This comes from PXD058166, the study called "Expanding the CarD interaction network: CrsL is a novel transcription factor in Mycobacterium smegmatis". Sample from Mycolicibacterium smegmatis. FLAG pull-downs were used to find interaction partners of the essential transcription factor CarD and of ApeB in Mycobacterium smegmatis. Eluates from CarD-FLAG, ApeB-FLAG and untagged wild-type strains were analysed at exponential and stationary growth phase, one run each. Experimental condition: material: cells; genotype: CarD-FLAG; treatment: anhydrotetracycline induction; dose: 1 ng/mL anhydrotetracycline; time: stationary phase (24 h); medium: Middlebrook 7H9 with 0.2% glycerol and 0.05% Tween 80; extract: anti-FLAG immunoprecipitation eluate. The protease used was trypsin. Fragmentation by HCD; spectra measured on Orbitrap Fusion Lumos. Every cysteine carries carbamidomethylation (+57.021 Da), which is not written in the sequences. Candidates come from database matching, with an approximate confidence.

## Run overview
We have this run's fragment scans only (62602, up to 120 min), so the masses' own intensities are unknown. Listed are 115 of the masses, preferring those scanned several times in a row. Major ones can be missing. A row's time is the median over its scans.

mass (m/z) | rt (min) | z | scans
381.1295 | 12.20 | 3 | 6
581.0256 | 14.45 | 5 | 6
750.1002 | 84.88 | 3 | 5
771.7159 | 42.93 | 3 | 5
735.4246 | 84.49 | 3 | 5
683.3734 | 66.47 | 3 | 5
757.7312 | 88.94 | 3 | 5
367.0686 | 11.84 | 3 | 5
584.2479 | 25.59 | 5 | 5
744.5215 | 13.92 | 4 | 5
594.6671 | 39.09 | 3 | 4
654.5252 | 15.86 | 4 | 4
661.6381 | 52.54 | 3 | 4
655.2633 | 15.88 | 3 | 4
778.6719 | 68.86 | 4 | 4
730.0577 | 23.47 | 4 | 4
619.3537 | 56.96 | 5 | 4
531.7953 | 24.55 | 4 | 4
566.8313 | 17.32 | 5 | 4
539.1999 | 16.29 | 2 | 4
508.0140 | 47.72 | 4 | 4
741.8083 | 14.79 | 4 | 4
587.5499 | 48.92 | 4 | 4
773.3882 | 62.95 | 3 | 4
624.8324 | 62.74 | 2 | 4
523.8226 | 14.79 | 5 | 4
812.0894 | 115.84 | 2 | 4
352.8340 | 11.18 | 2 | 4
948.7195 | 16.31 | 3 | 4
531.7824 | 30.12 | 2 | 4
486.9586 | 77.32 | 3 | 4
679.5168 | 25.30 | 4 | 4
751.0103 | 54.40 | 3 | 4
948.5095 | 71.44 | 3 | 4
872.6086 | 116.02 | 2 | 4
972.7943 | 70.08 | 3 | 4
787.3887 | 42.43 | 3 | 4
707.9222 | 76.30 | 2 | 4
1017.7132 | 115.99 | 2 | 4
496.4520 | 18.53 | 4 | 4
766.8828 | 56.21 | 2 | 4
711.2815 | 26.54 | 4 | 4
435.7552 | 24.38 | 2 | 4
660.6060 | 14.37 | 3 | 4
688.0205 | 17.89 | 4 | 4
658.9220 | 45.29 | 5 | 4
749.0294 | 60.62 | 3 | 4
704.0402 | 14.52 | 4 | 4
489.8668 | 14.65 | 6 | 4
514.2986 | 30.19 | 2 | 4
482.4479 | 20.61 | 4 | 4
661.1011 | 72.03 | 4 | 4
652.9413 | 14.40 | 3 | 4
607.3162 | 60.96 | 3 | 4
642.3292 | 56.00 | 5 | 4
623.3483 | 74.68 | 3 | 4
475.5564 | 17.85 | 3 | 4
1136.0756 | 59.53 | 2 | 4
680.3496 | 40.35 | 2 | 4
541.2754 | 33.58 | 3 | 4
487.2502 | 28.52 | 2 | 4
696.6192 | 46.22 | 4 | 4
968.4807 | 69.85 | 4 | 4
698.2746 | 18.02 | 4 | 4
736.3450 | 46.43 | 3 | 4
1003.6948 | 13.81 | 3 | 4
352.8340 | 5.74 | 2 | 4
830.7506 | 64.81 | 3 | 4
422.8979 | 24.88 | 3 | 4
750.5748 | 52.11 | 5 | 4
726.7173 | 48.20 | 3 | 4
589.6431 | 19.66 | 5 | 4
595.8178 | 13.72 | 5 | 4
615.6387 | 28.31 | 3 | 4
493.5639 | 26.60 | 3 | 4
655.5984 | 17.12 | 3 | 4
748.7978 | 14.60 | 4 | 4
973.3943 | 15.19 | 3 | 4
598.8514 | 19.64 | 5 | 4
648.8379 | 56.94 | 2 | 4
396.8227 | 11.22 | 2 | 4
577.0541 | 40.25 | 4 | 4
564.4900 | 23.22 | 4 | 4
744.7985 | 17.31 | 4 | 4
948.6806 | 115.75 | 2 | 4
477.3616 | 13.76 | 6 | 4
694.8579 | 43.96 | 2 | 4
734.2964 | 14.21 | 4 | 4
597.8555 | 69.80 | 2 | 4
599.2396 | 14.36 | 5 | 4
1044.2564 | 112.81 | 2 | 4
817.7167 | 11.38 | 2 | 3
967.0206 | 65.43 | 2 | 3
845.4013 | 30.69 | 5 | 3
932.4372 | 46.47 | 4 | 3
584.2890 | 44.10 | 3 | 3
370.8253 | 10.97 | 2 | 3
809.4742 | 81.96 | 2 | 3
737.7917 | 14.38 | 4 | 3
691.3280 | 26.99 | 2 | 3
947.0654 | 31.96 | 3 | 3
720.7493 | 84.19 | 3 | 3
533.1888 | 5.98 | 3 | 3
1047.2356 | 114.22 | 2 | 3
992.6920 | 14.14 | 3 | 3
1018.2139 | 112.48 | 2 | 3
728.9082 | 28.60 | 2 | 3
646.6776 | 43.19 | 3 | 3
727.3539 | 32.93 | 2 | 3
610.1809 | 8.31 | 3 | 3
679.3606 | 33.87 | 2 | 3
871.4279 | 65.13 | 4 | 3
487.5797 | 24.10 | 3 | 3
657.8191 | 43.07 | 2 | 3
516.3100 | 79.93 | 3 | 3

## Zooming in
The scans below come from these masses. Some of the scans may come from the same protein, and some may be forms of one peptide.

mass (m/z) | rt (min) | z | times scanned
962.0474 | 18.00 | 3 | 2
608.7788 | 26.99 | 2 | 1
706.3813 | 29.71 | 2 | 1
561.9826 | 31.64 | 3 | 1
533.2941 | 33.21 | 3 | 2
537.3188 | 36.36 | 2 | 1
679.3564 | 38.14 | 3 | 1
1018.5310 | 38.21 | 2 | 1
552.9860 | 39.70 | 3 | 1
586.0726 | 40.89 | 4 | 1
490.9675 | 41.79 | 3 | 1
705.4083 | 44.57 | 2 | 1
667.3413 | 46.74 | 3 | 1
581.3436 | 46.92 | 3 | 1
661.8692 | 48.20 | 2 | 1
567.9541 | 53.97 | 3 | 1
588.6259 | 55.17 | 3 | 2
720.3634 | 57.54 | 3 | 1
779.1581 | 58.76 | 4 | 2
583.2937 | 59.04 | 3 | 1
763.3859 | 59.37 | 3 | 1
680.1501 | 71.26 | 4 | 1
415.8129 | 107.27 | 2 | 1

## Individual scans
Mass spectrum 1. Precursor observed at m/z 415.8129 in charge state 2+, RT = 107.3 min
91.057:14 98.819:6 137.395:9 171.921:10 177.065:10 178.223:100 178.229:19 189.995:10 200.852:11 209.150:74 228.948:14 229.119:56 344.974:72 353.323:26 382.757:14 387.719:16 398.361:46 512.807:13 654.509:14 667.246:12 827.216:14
Candidate: unassigned

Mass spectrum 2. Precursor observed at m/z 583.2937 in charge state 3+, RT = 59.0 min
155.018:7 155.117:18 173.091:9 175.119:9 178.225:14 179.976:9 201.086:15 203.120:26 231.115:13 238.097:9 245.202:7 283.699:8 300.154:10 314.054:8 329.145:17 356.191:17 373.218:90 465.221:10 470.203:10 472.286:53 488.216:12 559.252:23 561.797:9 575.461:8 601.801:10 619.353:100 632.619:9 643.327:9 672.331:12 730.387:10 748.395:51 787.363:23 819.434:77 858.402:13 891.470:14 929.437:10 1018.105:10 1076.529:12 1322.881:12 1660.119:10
Candidate: VMAADAIDAAAEFVPTR (confident, 99%)
From: Glycerol-3-phosphate dehydrogenase (MSMEG_1736, A0QT70)
Fragment assignments:
ion	m/z
y5	619.353
y3	373.218
y7	819.434
y4	472.286
y6	748.395
a2	203.120
b6	559.252
b8	787.363
y3-NH3	356.191
internal AADA	329.145
internal AE	201.086
b2	231.115
b9	858.402
b7	672.331
y10	1076.529
b5	488.216
y6-H2O	730.387
b10	929.437
internal DAI	300.154
b5-H2O	470.203
internal AE-CO	173.091
y1	175.119

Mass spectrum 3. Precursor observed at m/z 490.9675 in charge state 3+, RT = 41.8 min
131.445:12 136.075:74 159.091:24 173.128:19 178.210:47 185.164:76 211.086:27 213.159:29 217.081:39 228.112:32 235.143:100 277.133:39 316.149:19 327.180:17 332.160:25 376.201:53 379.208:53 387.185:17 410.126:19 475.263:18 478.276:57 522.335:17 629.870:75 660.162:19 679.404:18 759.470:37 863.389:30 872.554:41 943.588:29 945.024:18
Candidate: IVSEVAIILRTEK (fairly confident, 90%)
From: Glycerol-3-phosphate dehydrogenase (MSMEG_1736, A0QT70)
Fragment assignments:
ion	m/z
a2	185.164
y11 2+	629.870
y7	872.554
y6	759.470
b2	213.159
y8	943.588
internal VSE	316.149
y12 2+	679.404
internal SEVA	387.185

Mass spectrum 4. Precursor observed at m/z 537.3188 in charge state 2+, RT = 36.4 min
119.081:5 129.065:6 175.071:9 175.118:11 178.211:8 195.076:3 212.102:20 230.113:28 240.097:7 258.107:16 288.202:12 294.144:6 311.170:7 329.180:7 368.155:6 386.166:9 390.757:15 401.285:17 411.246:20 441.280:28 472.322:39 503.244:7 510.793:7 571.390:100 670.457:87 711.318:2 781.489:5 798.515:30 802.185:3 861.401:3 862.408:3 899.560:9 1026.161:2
Candidate: SSTQVVALLR (confident, 99%)
From: Glycerol-3-phosphate dehydrogenase (MSMEG_1736, A0QT70)
Fragment assignments:
ion	m/z
y5	571.390
y6	670.457
y4	472.322
y7	798.515
internal TQ	230.113
y8-H2O 2+	441.280
internal TQ-H2O	212.102
y3	401.285
b3-H2O	258.107
y2	288.202
y1	175.118
b2	175.071
y8	899.560
b4-H2O	386.166
b5	503.244
internal TQV	329.180
internal TQV-H2O	311.170
y7-NH3	781.489

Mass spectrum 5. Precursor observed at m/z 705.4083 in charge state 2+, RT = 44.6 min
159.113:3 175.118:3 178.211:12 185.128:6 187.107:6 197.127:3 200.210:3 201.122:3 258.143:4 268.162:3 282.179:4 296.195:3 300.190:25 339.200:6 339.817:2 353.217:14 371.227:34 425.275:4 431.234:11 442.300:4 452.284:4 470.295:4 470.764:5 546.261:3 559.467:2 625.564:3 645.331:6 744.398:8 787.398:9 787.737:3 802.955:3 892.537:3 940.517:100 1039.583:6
Candidate: SVLAVPVVVDGQAR (confident, 99%)
From: Transcriptional regulator, LuxR family protein (MSMEG_5651, A0R3Z6)
Fragment assignments:
ion	m/z
y9	940.517
b4	371.227
b3	300.190
b4-H2O	353.217
y4	431.234
y7	744.398
b2	187.107
y10	1039.583
internal LA	185.128
y6	645.331
y9 2+	470.764
b5-H2O	452.284
b3-H2O	282.179
a5	442.300
b5	470.295
internal VP	197.127
a2	159.113
internal VPV	296.195
y5	546.261
internal AVP	268.162
y1	175.118

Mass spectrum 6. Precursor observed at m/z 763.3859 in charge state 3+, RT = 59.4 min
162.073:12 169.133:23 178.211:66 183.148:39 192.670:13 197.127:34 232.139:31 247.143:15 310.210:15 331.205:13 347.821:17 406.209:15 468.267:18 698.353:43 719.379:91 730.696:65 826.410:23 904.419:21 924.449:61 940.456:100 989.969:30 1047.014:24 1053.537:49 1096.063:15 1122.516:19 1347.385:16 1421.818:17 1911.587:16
Candidate: VPLMGADGYFALINQTEHVGR (confident, 99%)
From: Glycerol-3-phosphate dehydrogenase (MSMEG_1736, A0QT70)
Fragment assignments:
ion	m/z
y8	940.456
y17 2+	924.449
y9	1053.537
y6	698.353
b2	197.127
y2	232.139
y18 2+	989.969
a2	169.133
y7	826.410
b9	904.419
b11	1122.516
y4	468.267
b3	310.210
y3	331.205

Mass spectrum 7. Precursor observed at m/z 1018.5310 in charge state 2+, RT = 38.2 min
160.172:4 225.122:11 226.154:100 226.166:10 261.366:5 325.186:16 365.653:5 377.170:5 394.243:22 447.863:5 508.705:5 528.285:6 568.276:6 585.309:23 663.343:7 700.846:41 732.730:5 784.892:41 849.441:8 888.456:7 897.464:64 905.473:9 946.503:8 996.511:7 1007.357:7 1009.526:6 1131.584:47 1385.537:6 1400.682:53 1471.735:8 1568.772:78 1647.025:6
Candidate: [+42.0106]-TVPKPAPGDGQTFLGPQQR (fairly confident, 90%)
From: Glycerol-3-phosphate dehydrogenase (MSMEG_1736, A0QT70)
Fragment assignments:
ion	m/z
internal PK	226.154
y15	1568.772
y17 2+	897.464
y13	1400.682
y10	1131.584
y15 2+	784.892
y13 2+	700.846
y5	585.309
internal PKPA	394.243
b2-H2O	225.122
b9	905.473
y14	1471.735
y8	946.503
y4	528.285
precursor-H2O 2+	1009.526
y5-NH3	568.276

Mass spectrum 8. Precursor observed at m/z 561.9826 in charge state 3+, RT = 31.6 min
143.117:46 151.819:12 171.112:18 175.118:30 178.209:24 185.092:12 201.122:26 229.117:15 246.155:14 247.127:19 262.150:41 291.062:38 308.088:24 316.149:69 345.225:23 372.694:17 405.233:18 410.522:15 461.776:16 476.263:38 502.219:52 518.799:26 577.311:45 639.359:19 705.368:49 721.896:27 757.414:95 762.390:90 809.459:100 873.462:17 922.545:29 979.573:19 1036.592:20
Candidate: GLAVRPSAGLGGATMVAR (confident, 99%)
From: Transcriptional regulator, LuxR family protein (MSMEG_5651, A0R3Z6)
Fragment assignments:
ion	m/z
b9	809.459
y16 2+	757.414
y8	762.390
y7	705.368
a2	143.117
y5	577.311
y4	476.263
y1	175.118
b10	922.545
y15 2+	721.896
b12 2+	518.799
y3	345.225
b12	1036.592
b11	979.573
b9 2+	405.233
b2	171.112
y8-H2O 2+	372.694
b10 2+	461.776
y2	246.155
internal PS	185.092

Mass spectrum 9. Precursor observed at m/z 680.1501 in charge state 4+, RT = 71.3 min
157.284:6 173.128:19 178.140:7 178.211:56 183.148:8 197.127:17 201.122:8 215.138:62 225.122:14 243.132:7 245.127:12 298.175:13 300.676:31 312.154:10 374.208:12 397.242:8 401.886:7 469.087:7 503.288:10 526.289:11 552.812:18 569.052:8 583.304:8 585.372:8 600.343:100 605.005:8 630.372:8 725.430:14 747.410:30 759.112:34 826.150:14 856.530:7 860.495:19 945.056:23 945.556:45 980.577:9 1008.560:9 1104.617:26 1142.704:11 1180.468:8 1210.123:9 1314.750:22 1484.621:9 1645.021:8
Candidate: ELSLTTLAPHLVKPLPFLFPLTNR (fairly confident, 90%)
From: Glycerol-3-phosphate dehydrogenase (MSMEG_1736, A0QT70)
Fragment assignments:
ion	m/z
y5	600.343
a2	215.138
y16 2+ M+1	945.556
y20 3+	759.112
y5 2+	300.676
y6	747.410
y9	1104.617
y16 2+	945.056
y11	1314.750
y7	860.495
internal LS-CO	173.128
y9 2+	552.812
b2-H2O	225.122
y19 3+	725.430
internal PF	245.127
y6 2+	374.208
b5-H2O	526.289
b3-H2O	312.154
y4	503.288
y17 2+	980.577
y16 3+	630.372
internal LS	201.122
b2	243.132

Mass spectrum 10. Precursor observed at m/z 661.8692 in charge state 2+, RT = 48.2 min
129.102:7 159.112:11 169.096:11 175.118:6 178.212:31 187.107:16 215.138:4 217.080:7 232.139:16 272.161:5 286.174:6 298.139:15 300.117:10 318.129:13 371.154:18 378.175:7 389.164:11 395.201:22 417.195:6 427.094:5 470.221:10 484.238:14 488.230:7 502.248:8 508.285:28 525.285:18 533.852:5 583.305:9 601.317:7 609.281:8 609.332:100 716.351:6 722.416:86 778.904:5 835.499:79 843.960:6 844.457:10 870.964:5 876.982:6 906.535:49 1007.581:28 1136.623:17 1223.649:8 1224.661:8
Candidate: VSETALLTLYGR (confident, 99%)
From: O-methyltransferase Omt (omt, I7GBD4)
Fragment assignments:
ion	m/z
y5	609.332
y6	722.416
y7	835.499
y8	906.535
y4	508.285
y9	1007.581
y3	395.201
y10	1136.623
b2	187.107
y2	232.139
b3-H2O	298.139
internal SET	318.129
internal SETA	389.164
b2-H2O	169.096
a2	159.112
b5-H2O	470.221
internal SET-H2O	300.117
b6-H2O	583.305
y11 M+1	1224.661
y11	1223.649
y3-NH3	378.175
internal SE	217.080
b5	488.230
b6	601.317
internal TAL	286.174
y1	175.118
b4	417.195
internal LT	215.138

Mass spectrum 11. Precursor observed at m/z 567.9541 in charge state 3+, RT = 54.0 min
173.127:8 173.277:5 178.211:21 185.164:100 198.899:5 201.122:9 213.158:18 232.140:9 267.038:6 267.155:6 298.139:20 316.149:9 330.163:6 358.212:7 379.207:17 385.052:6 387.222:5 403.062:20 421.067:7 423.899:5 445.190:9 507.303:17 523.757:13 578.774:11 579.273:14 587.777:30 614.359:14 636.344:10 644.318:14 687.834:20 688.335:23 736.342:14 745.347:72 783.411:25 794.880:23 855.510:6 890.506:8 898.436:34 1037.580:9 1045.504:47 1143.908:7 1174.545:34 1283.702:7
Candidate: LVDSIEFDFEKFGR (confident, 99%)
From: O-methyltransferase Omt (omt, I7GBD4)
Fragment assignments:
ion	m/z
a2	185.164
y12 2+	745.347
y8	1045.504
y7	898.436
y9	1174.545
y9 2+	587.777
y6	783.411
y11 2+ M+1	688.335
y13 2+	794.880
internal DSI-H2O	298.139
y11 2+	687.834
b2	213.158
y3	379.207
y4	507.303
y10 2+	644.318
y9-H2O 2+ M+1	579.273
y12-H2O 2+	736.342
y9-H2O 2+	578.774
y5	636.344
internal DSI	316.149
internal SI	201.122
internal DSIE	445.190
y2	232.140
internal SI-CO	173.127
internal SIE	330.163

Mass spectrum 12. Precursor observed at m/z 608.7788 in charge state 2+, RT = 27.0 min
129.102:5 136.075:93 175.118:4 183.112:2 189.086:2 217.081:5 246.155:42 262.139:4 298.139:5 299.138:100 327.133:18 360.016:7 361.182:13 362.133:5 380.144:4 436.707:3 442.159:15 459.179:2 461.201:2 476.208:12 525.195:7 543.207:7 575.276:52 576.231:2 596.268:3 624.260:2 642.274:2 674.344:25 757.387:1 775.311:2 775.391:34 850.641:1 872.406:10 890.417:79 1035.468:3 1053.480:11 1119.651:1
Candidate: YYDTVVDDAR (confident, 99%)
From: Glycerol-3-phosphate dehydrogenase (MSMEG_1736, A0QT70)
Fragment assignments:
ion	m/z
a2	299.138
imm. Y	136.075
y8	890.417
y5	575.276
y2	246.155
y7	775.391
y6	674.344
b2	327.133
b3	442.159
y3	361.182
y4	476.208
y9	1053.480
y8-H2O	872.406
b4-H2O	525.195
b4	543.207
internal YDT-H2O	362.133
internal DT	217.081
y1	175.118
internal YDT	380.144
y8-H2O 2+	436.707
y9-H2O	1035.468
b5	642.274
b5-H2O	624.260
y4-NH3	459.179
internal DT-CO	189.086
y7-H2O	757.387

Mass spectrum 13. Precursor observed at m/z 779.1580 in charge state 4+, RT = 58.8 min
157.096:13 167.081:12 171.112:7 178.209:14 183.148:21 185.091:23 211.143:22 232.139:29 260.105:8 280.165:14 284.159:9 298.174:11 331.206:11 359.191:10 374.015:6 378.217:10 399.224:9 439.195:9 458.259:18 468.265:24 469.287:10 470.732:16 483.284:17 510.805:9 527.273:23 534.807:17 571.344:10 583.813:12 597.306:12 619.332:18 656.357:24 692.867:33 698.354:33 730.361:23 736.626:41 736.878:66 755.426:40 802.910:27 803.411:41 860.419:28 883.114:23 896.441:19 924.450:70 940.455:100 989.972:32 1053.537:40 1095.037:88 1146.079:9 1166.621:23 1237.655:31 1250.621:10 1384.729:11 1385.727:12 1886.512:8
Relative to scan 6, this peptide measures about 825.47 Da heavier. The peaks in common include scan 6's y2, y3, y4, y6, y8, y9, y17 2+ and y18 2+.
Candidate: VAPSITEKVPLMGADGYFALINQTEHVGR (confident, 99%)
From: Glycerol-3-phosphate dehydrogenase (MSMEG_1736, A0QT70)
Fragment assignments:
ion	m/z
y8	940.455
y20 2+	1095.037
y17 2+	924.450
y27 4+ M+1	736.878
y27 4+	736.626
y14 2+ M+1	803.411
y9	1053.537
y6	698.354
y12 2+	692.867
y18 2+	989.972
y11	1237.655
y2	232.139
y15 2+	860.419
y14 2+	802.910
y4	468.265
internal PSITEK	656.357
y9 2+	527.273
y10	1166.621
y20 3+	730.361
internal PS	185.091
internal PL	211.143
internal PL-CO	183.148
internal TEKV	458.259
y11 2+	619.332
y8 2+	470.732
internal PSI-H2O	280.165
internal VG	157.096
internal PS-H2O	167.081
y10 2+	583.813
y5	597.306
y12 M+1	1385.727
y3	331.206
y12	1384.729
internal PSI	298.174
internal TEK	359.191
internal GYFA	439.195
internal PSIT	399.224
internal MGA	260.105
b2	171.112

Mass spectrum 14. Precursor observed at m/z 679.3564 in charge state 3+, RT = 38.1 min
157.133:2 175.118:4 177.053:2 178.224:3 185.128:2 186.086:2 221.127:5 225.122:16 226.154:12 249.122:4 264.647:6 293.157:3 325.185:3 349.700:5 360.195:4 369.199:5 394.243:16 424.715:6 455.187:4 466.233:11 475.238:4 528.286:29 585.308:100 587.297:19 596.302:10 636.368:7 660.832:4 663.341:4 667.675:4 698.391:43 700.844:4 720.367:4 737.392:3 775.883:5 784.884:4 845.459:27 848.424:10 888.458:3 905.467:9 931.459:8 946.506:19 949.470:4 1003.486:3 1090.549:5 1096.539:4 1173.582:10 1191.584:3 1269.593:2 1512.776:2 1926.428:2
Same neutral mass as scan 7, at another charge and at about the same time. Recurring here: scan 7's b9, y4, y5, y8, y13 2+ and y15 2+.
Candidate: [+42.0106]-TVPKPAPGDGQTFLGPQQR (confident, 99%)
From: Glycerol-3-phosphate dehydrogenase (MSMEG_1736, A0QT70)
Fragment assignments:
ion	m/z
y5	585.308
y6	698.391
y4	528.286
y7	845.459
y8	946.506
b12-H2O 2+	587.297
b2-H2O	225.122
internal PKPA	394.243
internal PK	226.154
b12-H2O	1173.582
b12 2+	596.302
b9	905.467
b6	636.368
y4 2+	264.647
internal TF-CO	221.127
y6 2+	349.700
b11	1090.549
y15-H2O 2+	775.883
y1	175.118
y13 2+	700.844
internal TF	249.122
b13-H2O 2+	660.832
y15 2+	784.884
internal PGDGQ	455.187
b12	1191.584
y5 2+	293.157
internal GQ	186.086

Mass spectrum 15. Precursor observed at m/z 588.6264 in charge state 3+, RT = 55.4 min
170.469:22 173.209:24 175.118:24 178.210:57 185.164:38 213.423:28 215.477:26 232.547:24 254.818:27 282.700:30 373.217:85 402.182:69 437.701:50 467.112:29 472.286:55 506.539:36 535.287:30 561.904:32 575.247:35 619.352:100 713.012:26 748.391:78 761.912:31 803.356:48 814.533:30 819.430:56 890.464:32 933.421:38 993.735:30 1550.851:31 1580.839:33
Against scan 2, the neutral mass is about 16.00 Da heavier. The peaks in common include that scan's y1, y3, y4, y5, y6 and y7. Moved by the same mass: that scan's b6 to 575.247, b8 to 803.356.
Candidate: VM[+15.9949]AADAIDAAAEFVPTR (confident, 99%)
From: Glycerol-3-phosphate dehydrogenase (MSMEG_1736, A0QT70)
Fragment assignments:
ion	m/z
y5	619.352
y3	373.217
y6	748.391
y7	819.430
y4	472.286
b8	803.356
b6	575.247
y8	890.464
y1	175.118

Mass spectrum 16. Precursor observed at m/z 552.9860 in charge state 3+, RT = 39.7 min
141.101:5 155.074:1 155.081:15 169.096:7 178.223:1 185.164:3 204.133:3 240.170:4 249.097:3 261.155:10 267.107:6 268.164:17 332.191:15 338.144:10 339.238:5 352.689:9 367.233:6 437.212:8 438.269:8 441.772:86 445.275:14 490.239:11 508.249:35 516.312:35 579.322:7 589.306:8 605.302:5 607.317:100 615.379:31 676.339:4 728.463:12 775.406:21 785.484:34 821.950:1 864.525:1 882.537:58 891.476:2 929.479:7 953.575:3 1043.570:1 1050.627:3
Candidate: EHAVAVPAPGLVAIAGGK (confident, 99%)
From: Glycerol-3-phosphate dehydrogenase (MSMEG_1736, A0QT70)
Fragment assignments:
ion	m/z
b6	607.317
y10 2+	441.772
y10	882.537
b5	508.249
y6	516.312
y9	785.484
y7	615.379
b8	775.406
internal AVP	268.164
internal PG	155.081
y4	332.191
y5	445.275
y8	728.463
b5-H2O	490.239
b3	338.144
y3	261.155
b7 2+	352.689
b4	437.212
b6-H2O	589.306
internal PGLVA	438.269
a6	579.322
b10	929.479
internal PA	169.096
internal VAVP	367.233
b2	267.107
internal PA-CO	141.101
y11	953.575
y12	1050.627
b2-H2O	249.097
y2	204.133

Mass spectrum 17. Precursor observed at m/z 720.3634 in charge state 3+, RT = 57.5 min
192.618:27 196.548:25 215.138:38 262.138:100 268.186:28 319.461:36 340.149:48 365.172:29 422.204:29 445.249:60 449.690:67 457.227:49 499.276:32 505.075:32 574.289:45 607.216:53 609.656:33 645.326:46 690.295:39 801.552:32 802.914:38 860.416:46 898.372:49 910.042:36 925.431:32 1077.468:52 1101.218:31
Candidate: EIDVLSQIALGCTNAEAAQR (fairly confident, 90%)
From: Transcriptional regulator, LuxR family protein (MSMEG_5651, A0R3Z6)
Fragment assignments:
ion	m/z
y4	445.249
y10	1077.468
b4	457.227
b3-H2O	340.149
y6	645.326
y8	860.416
y5	574.289
a2	215.138
y8-NH3 2+	422.204

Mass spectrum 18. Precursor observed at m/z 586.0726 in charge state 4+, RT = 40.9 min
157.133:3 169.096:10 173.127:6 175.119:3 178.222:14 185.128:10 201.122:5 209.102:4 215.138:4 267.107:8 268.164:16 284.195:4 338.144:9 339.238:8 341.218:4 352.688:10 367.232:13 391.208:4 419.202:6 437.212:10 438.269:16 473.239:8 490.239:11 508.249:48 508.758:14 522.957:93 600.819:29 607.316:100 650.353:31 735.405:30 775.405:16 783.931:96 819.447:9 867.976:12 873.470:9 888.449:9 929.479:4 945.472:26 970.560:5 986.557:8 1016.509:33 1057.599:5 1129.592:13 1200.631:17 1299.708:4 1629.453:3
Relative to scan 16, the neutral mass is about 684.33 Da heavier. Recurring here: scan 16's b2, b3, b4, b5, b6, b7 2+, b8 and b10. Moved by the same mass: scan 16's y2 to 888.449 (y7 here), y3 to 945.472 (y8 here), y4 to 1016.509 (y9 here), y5 to 1129.592 (y10 here), y6 to 1200.631 (y11 here).
Candidate: EHAVAVPAPGLVAIAGGKYTTYR (confident, 98%)
From: Glycerol-3-phosphate dehydrogenase (MSMEG_1736, A0QT70)
Fragment assignments:
ion	m/z
b6	607.316
y15 2+	783.931
y15 3+	522.957
b5	508.249
y9	1016.509
y12 2+	650.353
y14 2+	735.405
y11 2+	600.819
y8	945.472
y11	1200.631
internal PGLVA	438.269
b8	775.405
internal AVP	268.164
y9 2+	508.758
y10	1129.592
internal VAVP	367.232
y17 2+	867.976
b5-H2O	490.239
b4	437.212
internal AI	185.128
internal PA	169.096
b7 2+	352.688
y16 2+	819.447
b3	338.144
y7	888.449
y8 2+	473.239
b2	267.107
b4-H2O	419.202
internal AVAV	341.218
b10	929.479
y12	1299.708
internal HA	209.102
internal LVA	284.195
y1	175.119
internal AI-CO	157.133

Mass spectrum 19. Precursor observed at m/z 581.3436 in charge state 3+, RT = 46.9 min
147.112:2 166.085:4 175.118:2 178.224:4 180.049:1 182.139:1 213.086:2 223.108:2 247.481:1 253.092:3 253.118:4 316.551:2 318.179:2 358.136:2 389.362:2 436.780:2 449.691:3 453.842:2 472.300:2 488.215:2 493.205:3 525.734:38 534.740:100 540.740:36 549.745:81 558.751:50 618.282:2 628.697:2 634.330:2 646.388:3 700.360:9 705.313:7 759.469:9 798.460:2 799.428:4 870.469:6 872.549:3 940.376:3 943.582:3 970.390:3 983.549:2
Compared with scan 3, the neutral mass is about 271.13 Da heavier. Shared peaks include scan 3's y6, y7 and y8.
Candidate: DRIVSEVAIILRTEK (fairly confident, 90%)
From: Glycerol-3-phosphate dehydrogenase (MSMEG_1736, A0QT70)
Fragment assignments:
ion	m/z
b6	700.360
y6	759.469
b8	870.469
b7	799.428
y7	872.549
y8	943.582
y5	646.388
b14 2+	798.460
y1	147.112
b9	983.549
y8 2+	472.300
y7 2+	436.780

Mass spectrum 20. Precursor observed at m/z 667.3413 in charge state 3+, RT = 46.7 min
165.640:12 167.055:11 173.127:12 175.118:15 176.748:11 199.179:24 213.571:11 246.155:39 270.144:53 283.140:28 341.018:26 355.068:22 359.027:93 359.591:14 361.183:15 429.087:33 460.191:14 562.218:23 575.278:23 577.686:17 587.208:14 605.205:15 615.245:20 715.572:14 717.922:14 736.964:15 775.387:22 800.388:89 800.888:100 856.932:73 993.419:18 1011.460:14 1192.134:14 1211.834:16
Compared with scan 12, this peptide measures about 783.46 Da heavier. The peaks in common include scan 12's y1, y2, y3, y5 and y7.
Candidate: SSLIGGIRYYDTVVDDAR (fairly confident, 90%)
From: Glycerol-3-phosphate dehydrogenase (MSMEG_1736, A0QT70)
Fragment assignments:
ion	m/z
y14 2+ M+1	800.888
y14 2+	800.388
y15 2+	856.932
b3-H2O	270.144
y2	246.155
y5	575.278
y7	775.387
y3	361.183
y1	175.118

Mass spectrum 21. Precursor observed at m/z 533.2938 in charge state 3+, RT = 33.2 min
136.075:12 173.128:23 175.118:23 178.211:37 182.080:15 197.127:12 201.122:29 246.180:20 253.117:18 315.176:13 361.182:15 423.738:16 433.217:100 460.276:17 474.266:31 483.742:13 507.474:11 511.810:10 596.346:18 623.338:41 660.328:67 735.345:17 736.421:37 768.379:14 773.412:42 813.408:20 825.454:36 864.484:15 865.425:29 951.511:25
Candidate: ASRPLATQLGELADR (confident, 99%)
From: Transcriptional regulator, LuxR family protein (MSMEG_5651, A0R3Z6)
Fragment assignments:
ion	m/z
y6	660.328
y7	773.412
b8	825.454
y4	474.266
y1	175.118
b6	596.346
y3	361.182
b3	315.176

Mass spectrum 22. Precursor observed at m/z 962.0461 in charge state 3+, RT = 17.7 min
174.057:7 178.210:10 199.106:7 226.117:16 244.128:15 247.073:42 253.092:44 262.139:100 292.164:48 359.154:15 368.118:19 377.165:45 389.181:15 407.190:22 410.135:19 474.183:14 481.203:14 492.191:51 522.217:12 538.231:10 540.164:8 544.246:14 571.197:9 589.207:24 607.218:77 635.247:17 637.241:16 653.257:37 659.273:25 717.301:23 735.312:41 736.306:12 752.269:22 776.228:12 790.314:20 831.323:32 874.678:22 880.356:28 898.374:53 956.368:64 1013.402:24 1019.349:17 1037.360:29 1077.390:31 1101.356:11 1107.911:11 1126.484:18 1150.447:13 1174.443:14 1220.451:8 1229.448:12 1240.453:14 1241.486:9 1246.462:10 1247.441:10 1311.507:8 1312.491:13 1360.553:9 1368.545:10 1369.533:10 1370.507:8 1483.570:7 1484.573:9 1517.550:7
Candidate: no reliable match

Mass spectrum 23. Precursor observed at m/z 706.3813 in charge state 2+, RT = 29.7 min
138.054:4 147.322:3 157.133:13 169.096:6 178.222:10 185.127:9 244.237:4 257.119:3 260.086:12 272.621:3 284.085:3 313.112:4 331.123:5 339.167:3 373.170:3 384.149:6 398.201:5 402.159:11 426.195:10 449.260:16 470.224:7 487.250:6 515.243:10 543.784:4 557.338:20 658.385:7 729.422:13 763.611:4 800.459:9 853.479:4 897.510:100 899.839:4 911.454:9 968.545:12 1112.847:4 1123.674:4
Candidate: ALSGDAPAATPLTAR (confident, 99%)
From: Transcriptional regulator, LuxR family protein (MSMEG_5651, A0R3Z6)
Fragment assignments:
ion	m/z
y9	897.510
y5	557.338
y9 2+	449.260
a2	157.133
y7	729.422
internal SGD	260.086
y10	968.545
b5-H2O	426.195
b6	515.243
y8	800.459
b2	185.127
y6	658.385
a6	487.250
internal AP	169.096
internal SGDA	331.123
internal LSGD	373.170

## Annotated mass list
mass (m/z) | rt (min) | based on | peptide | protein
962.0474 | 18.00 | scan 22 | unknown | -
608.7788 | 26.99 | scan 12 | YYDTVVDDAR | Glycerol-3-phosphate dehydrogenase (A0QT70)
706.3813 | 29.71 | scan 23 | ALSGDAPAATPLTAR | Transcriptional regulator, LuxR family protein (A0R3Z6)
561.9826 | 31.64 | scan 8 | GLAVRPSAGLGGATMVAR | Transcriptional regulator, LuxR family protein (A0R3Z6)
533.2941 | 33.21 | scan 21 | ASRPLATQLGELADR | Transcriptional regulator, LuxR family protein (A0R3Z6)
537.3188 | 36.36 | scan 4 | SSTQVVALLR | Glycerol-3-phosphate dehydrogenase (A0QT70)
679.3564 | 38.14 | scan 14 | [+42.0106]-TVPKPAPGDGQTFLGPQQR | Glycerol-3-phosphate dehydrogenase (A0QT70)
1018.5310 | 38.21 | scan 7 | [+42.0106]-TVPKPAPGDGQTFLGPQQR | Glycerol-3-phosphate dehydrogenase (A0QT70)
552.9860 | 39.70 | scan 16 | EHAVAVPAPGLVAIAGGK | Glycerol-3-phosphate dehydrogenase (A0QT70)
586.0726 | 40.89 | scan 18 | EHAVAVPAPGLVAIAGGKYTTYR | Glycerol-3-phosphate dehydrogenase (A0QT70)
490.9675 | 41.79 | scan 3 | IVSEVAIILRTEK | Glycerol-3-phosphate dehydrogenase (A0QT70)
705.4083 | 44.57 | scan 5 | SVLAVPVVVDGQAR | Transcriptional regulator, LuxR family protein (A0R3Z6)
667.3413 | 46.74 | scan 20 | SSLIGGIRYYDTVVDDAR | Glycerol-3-phosphate dehydrogenase (A0QT70)
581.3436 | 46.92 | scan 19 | DRIVSEVAIILRTEK | Glycerol-3-phosphate dehydrogenase (A0QT70)
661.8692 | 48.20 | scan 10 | VSETALLTLYGR | omt
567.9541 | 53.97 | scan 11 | LVDSIEFDFEKFGR | omt
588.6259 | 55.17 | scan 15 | VM[+15.9949]AADAIDAAAEFVPTR | Glycerol-3-phosphate dehydrogenase (A0QT70)
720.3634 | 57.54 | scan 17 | EIDVLSQIALGCTNAEAAQR | Transcriptional regulator, LuxR family protein (A0R3Z6)
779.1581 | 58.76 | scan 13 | VAPSITEKVPLMGADGYFALINQTEHVGR | Glycerol-3-phosphate dehydrogenase (A0QT70)
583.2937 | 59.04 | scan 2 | VMAADAIDAAAEFVPTR | Glycerol-3-phosphate dehydrogenase (A0QT70)
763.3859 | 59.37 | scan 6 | VPLMGADGYFALINQTEHVGR | Glycerol-3-phosphate dehydrogenase (A0QT70)
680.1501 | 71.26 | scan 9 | ELSLTTLAPHLVKPLPFLFPLTNR | Glycerol-3-phosphate dehydrogenase (A0QT70)
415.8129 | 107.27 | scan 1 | unknown | -

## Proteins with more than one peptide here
- Scans 2, 3, 4, 6, 7, 9, 12, 13, 14, 15, 16, 18, 19 and 20: 12 peptides of Glycerol-3-phosphate dehydrogenase (MSMEG_1736, A0QT70). These scans cover residues 2-20, 100-123, 167-184, 202-211, 273-287 and 366-434 of its 581 residues.
- Scans 5, 8, 17, 21 and 23: 5 peptides of Transcriptional regulator, LuxR family protein (MSMEG_5651, A0R3Z6). These scans cover residues 55-72, 101-114, 190-204 and 208-242 of its 280 residues.
- Scans 10 and 11: 2 peptides of O-methyltransferase Omt (omt, I7GBD4). These scans cover residues 19-30 and 49-62 of its 280 residues.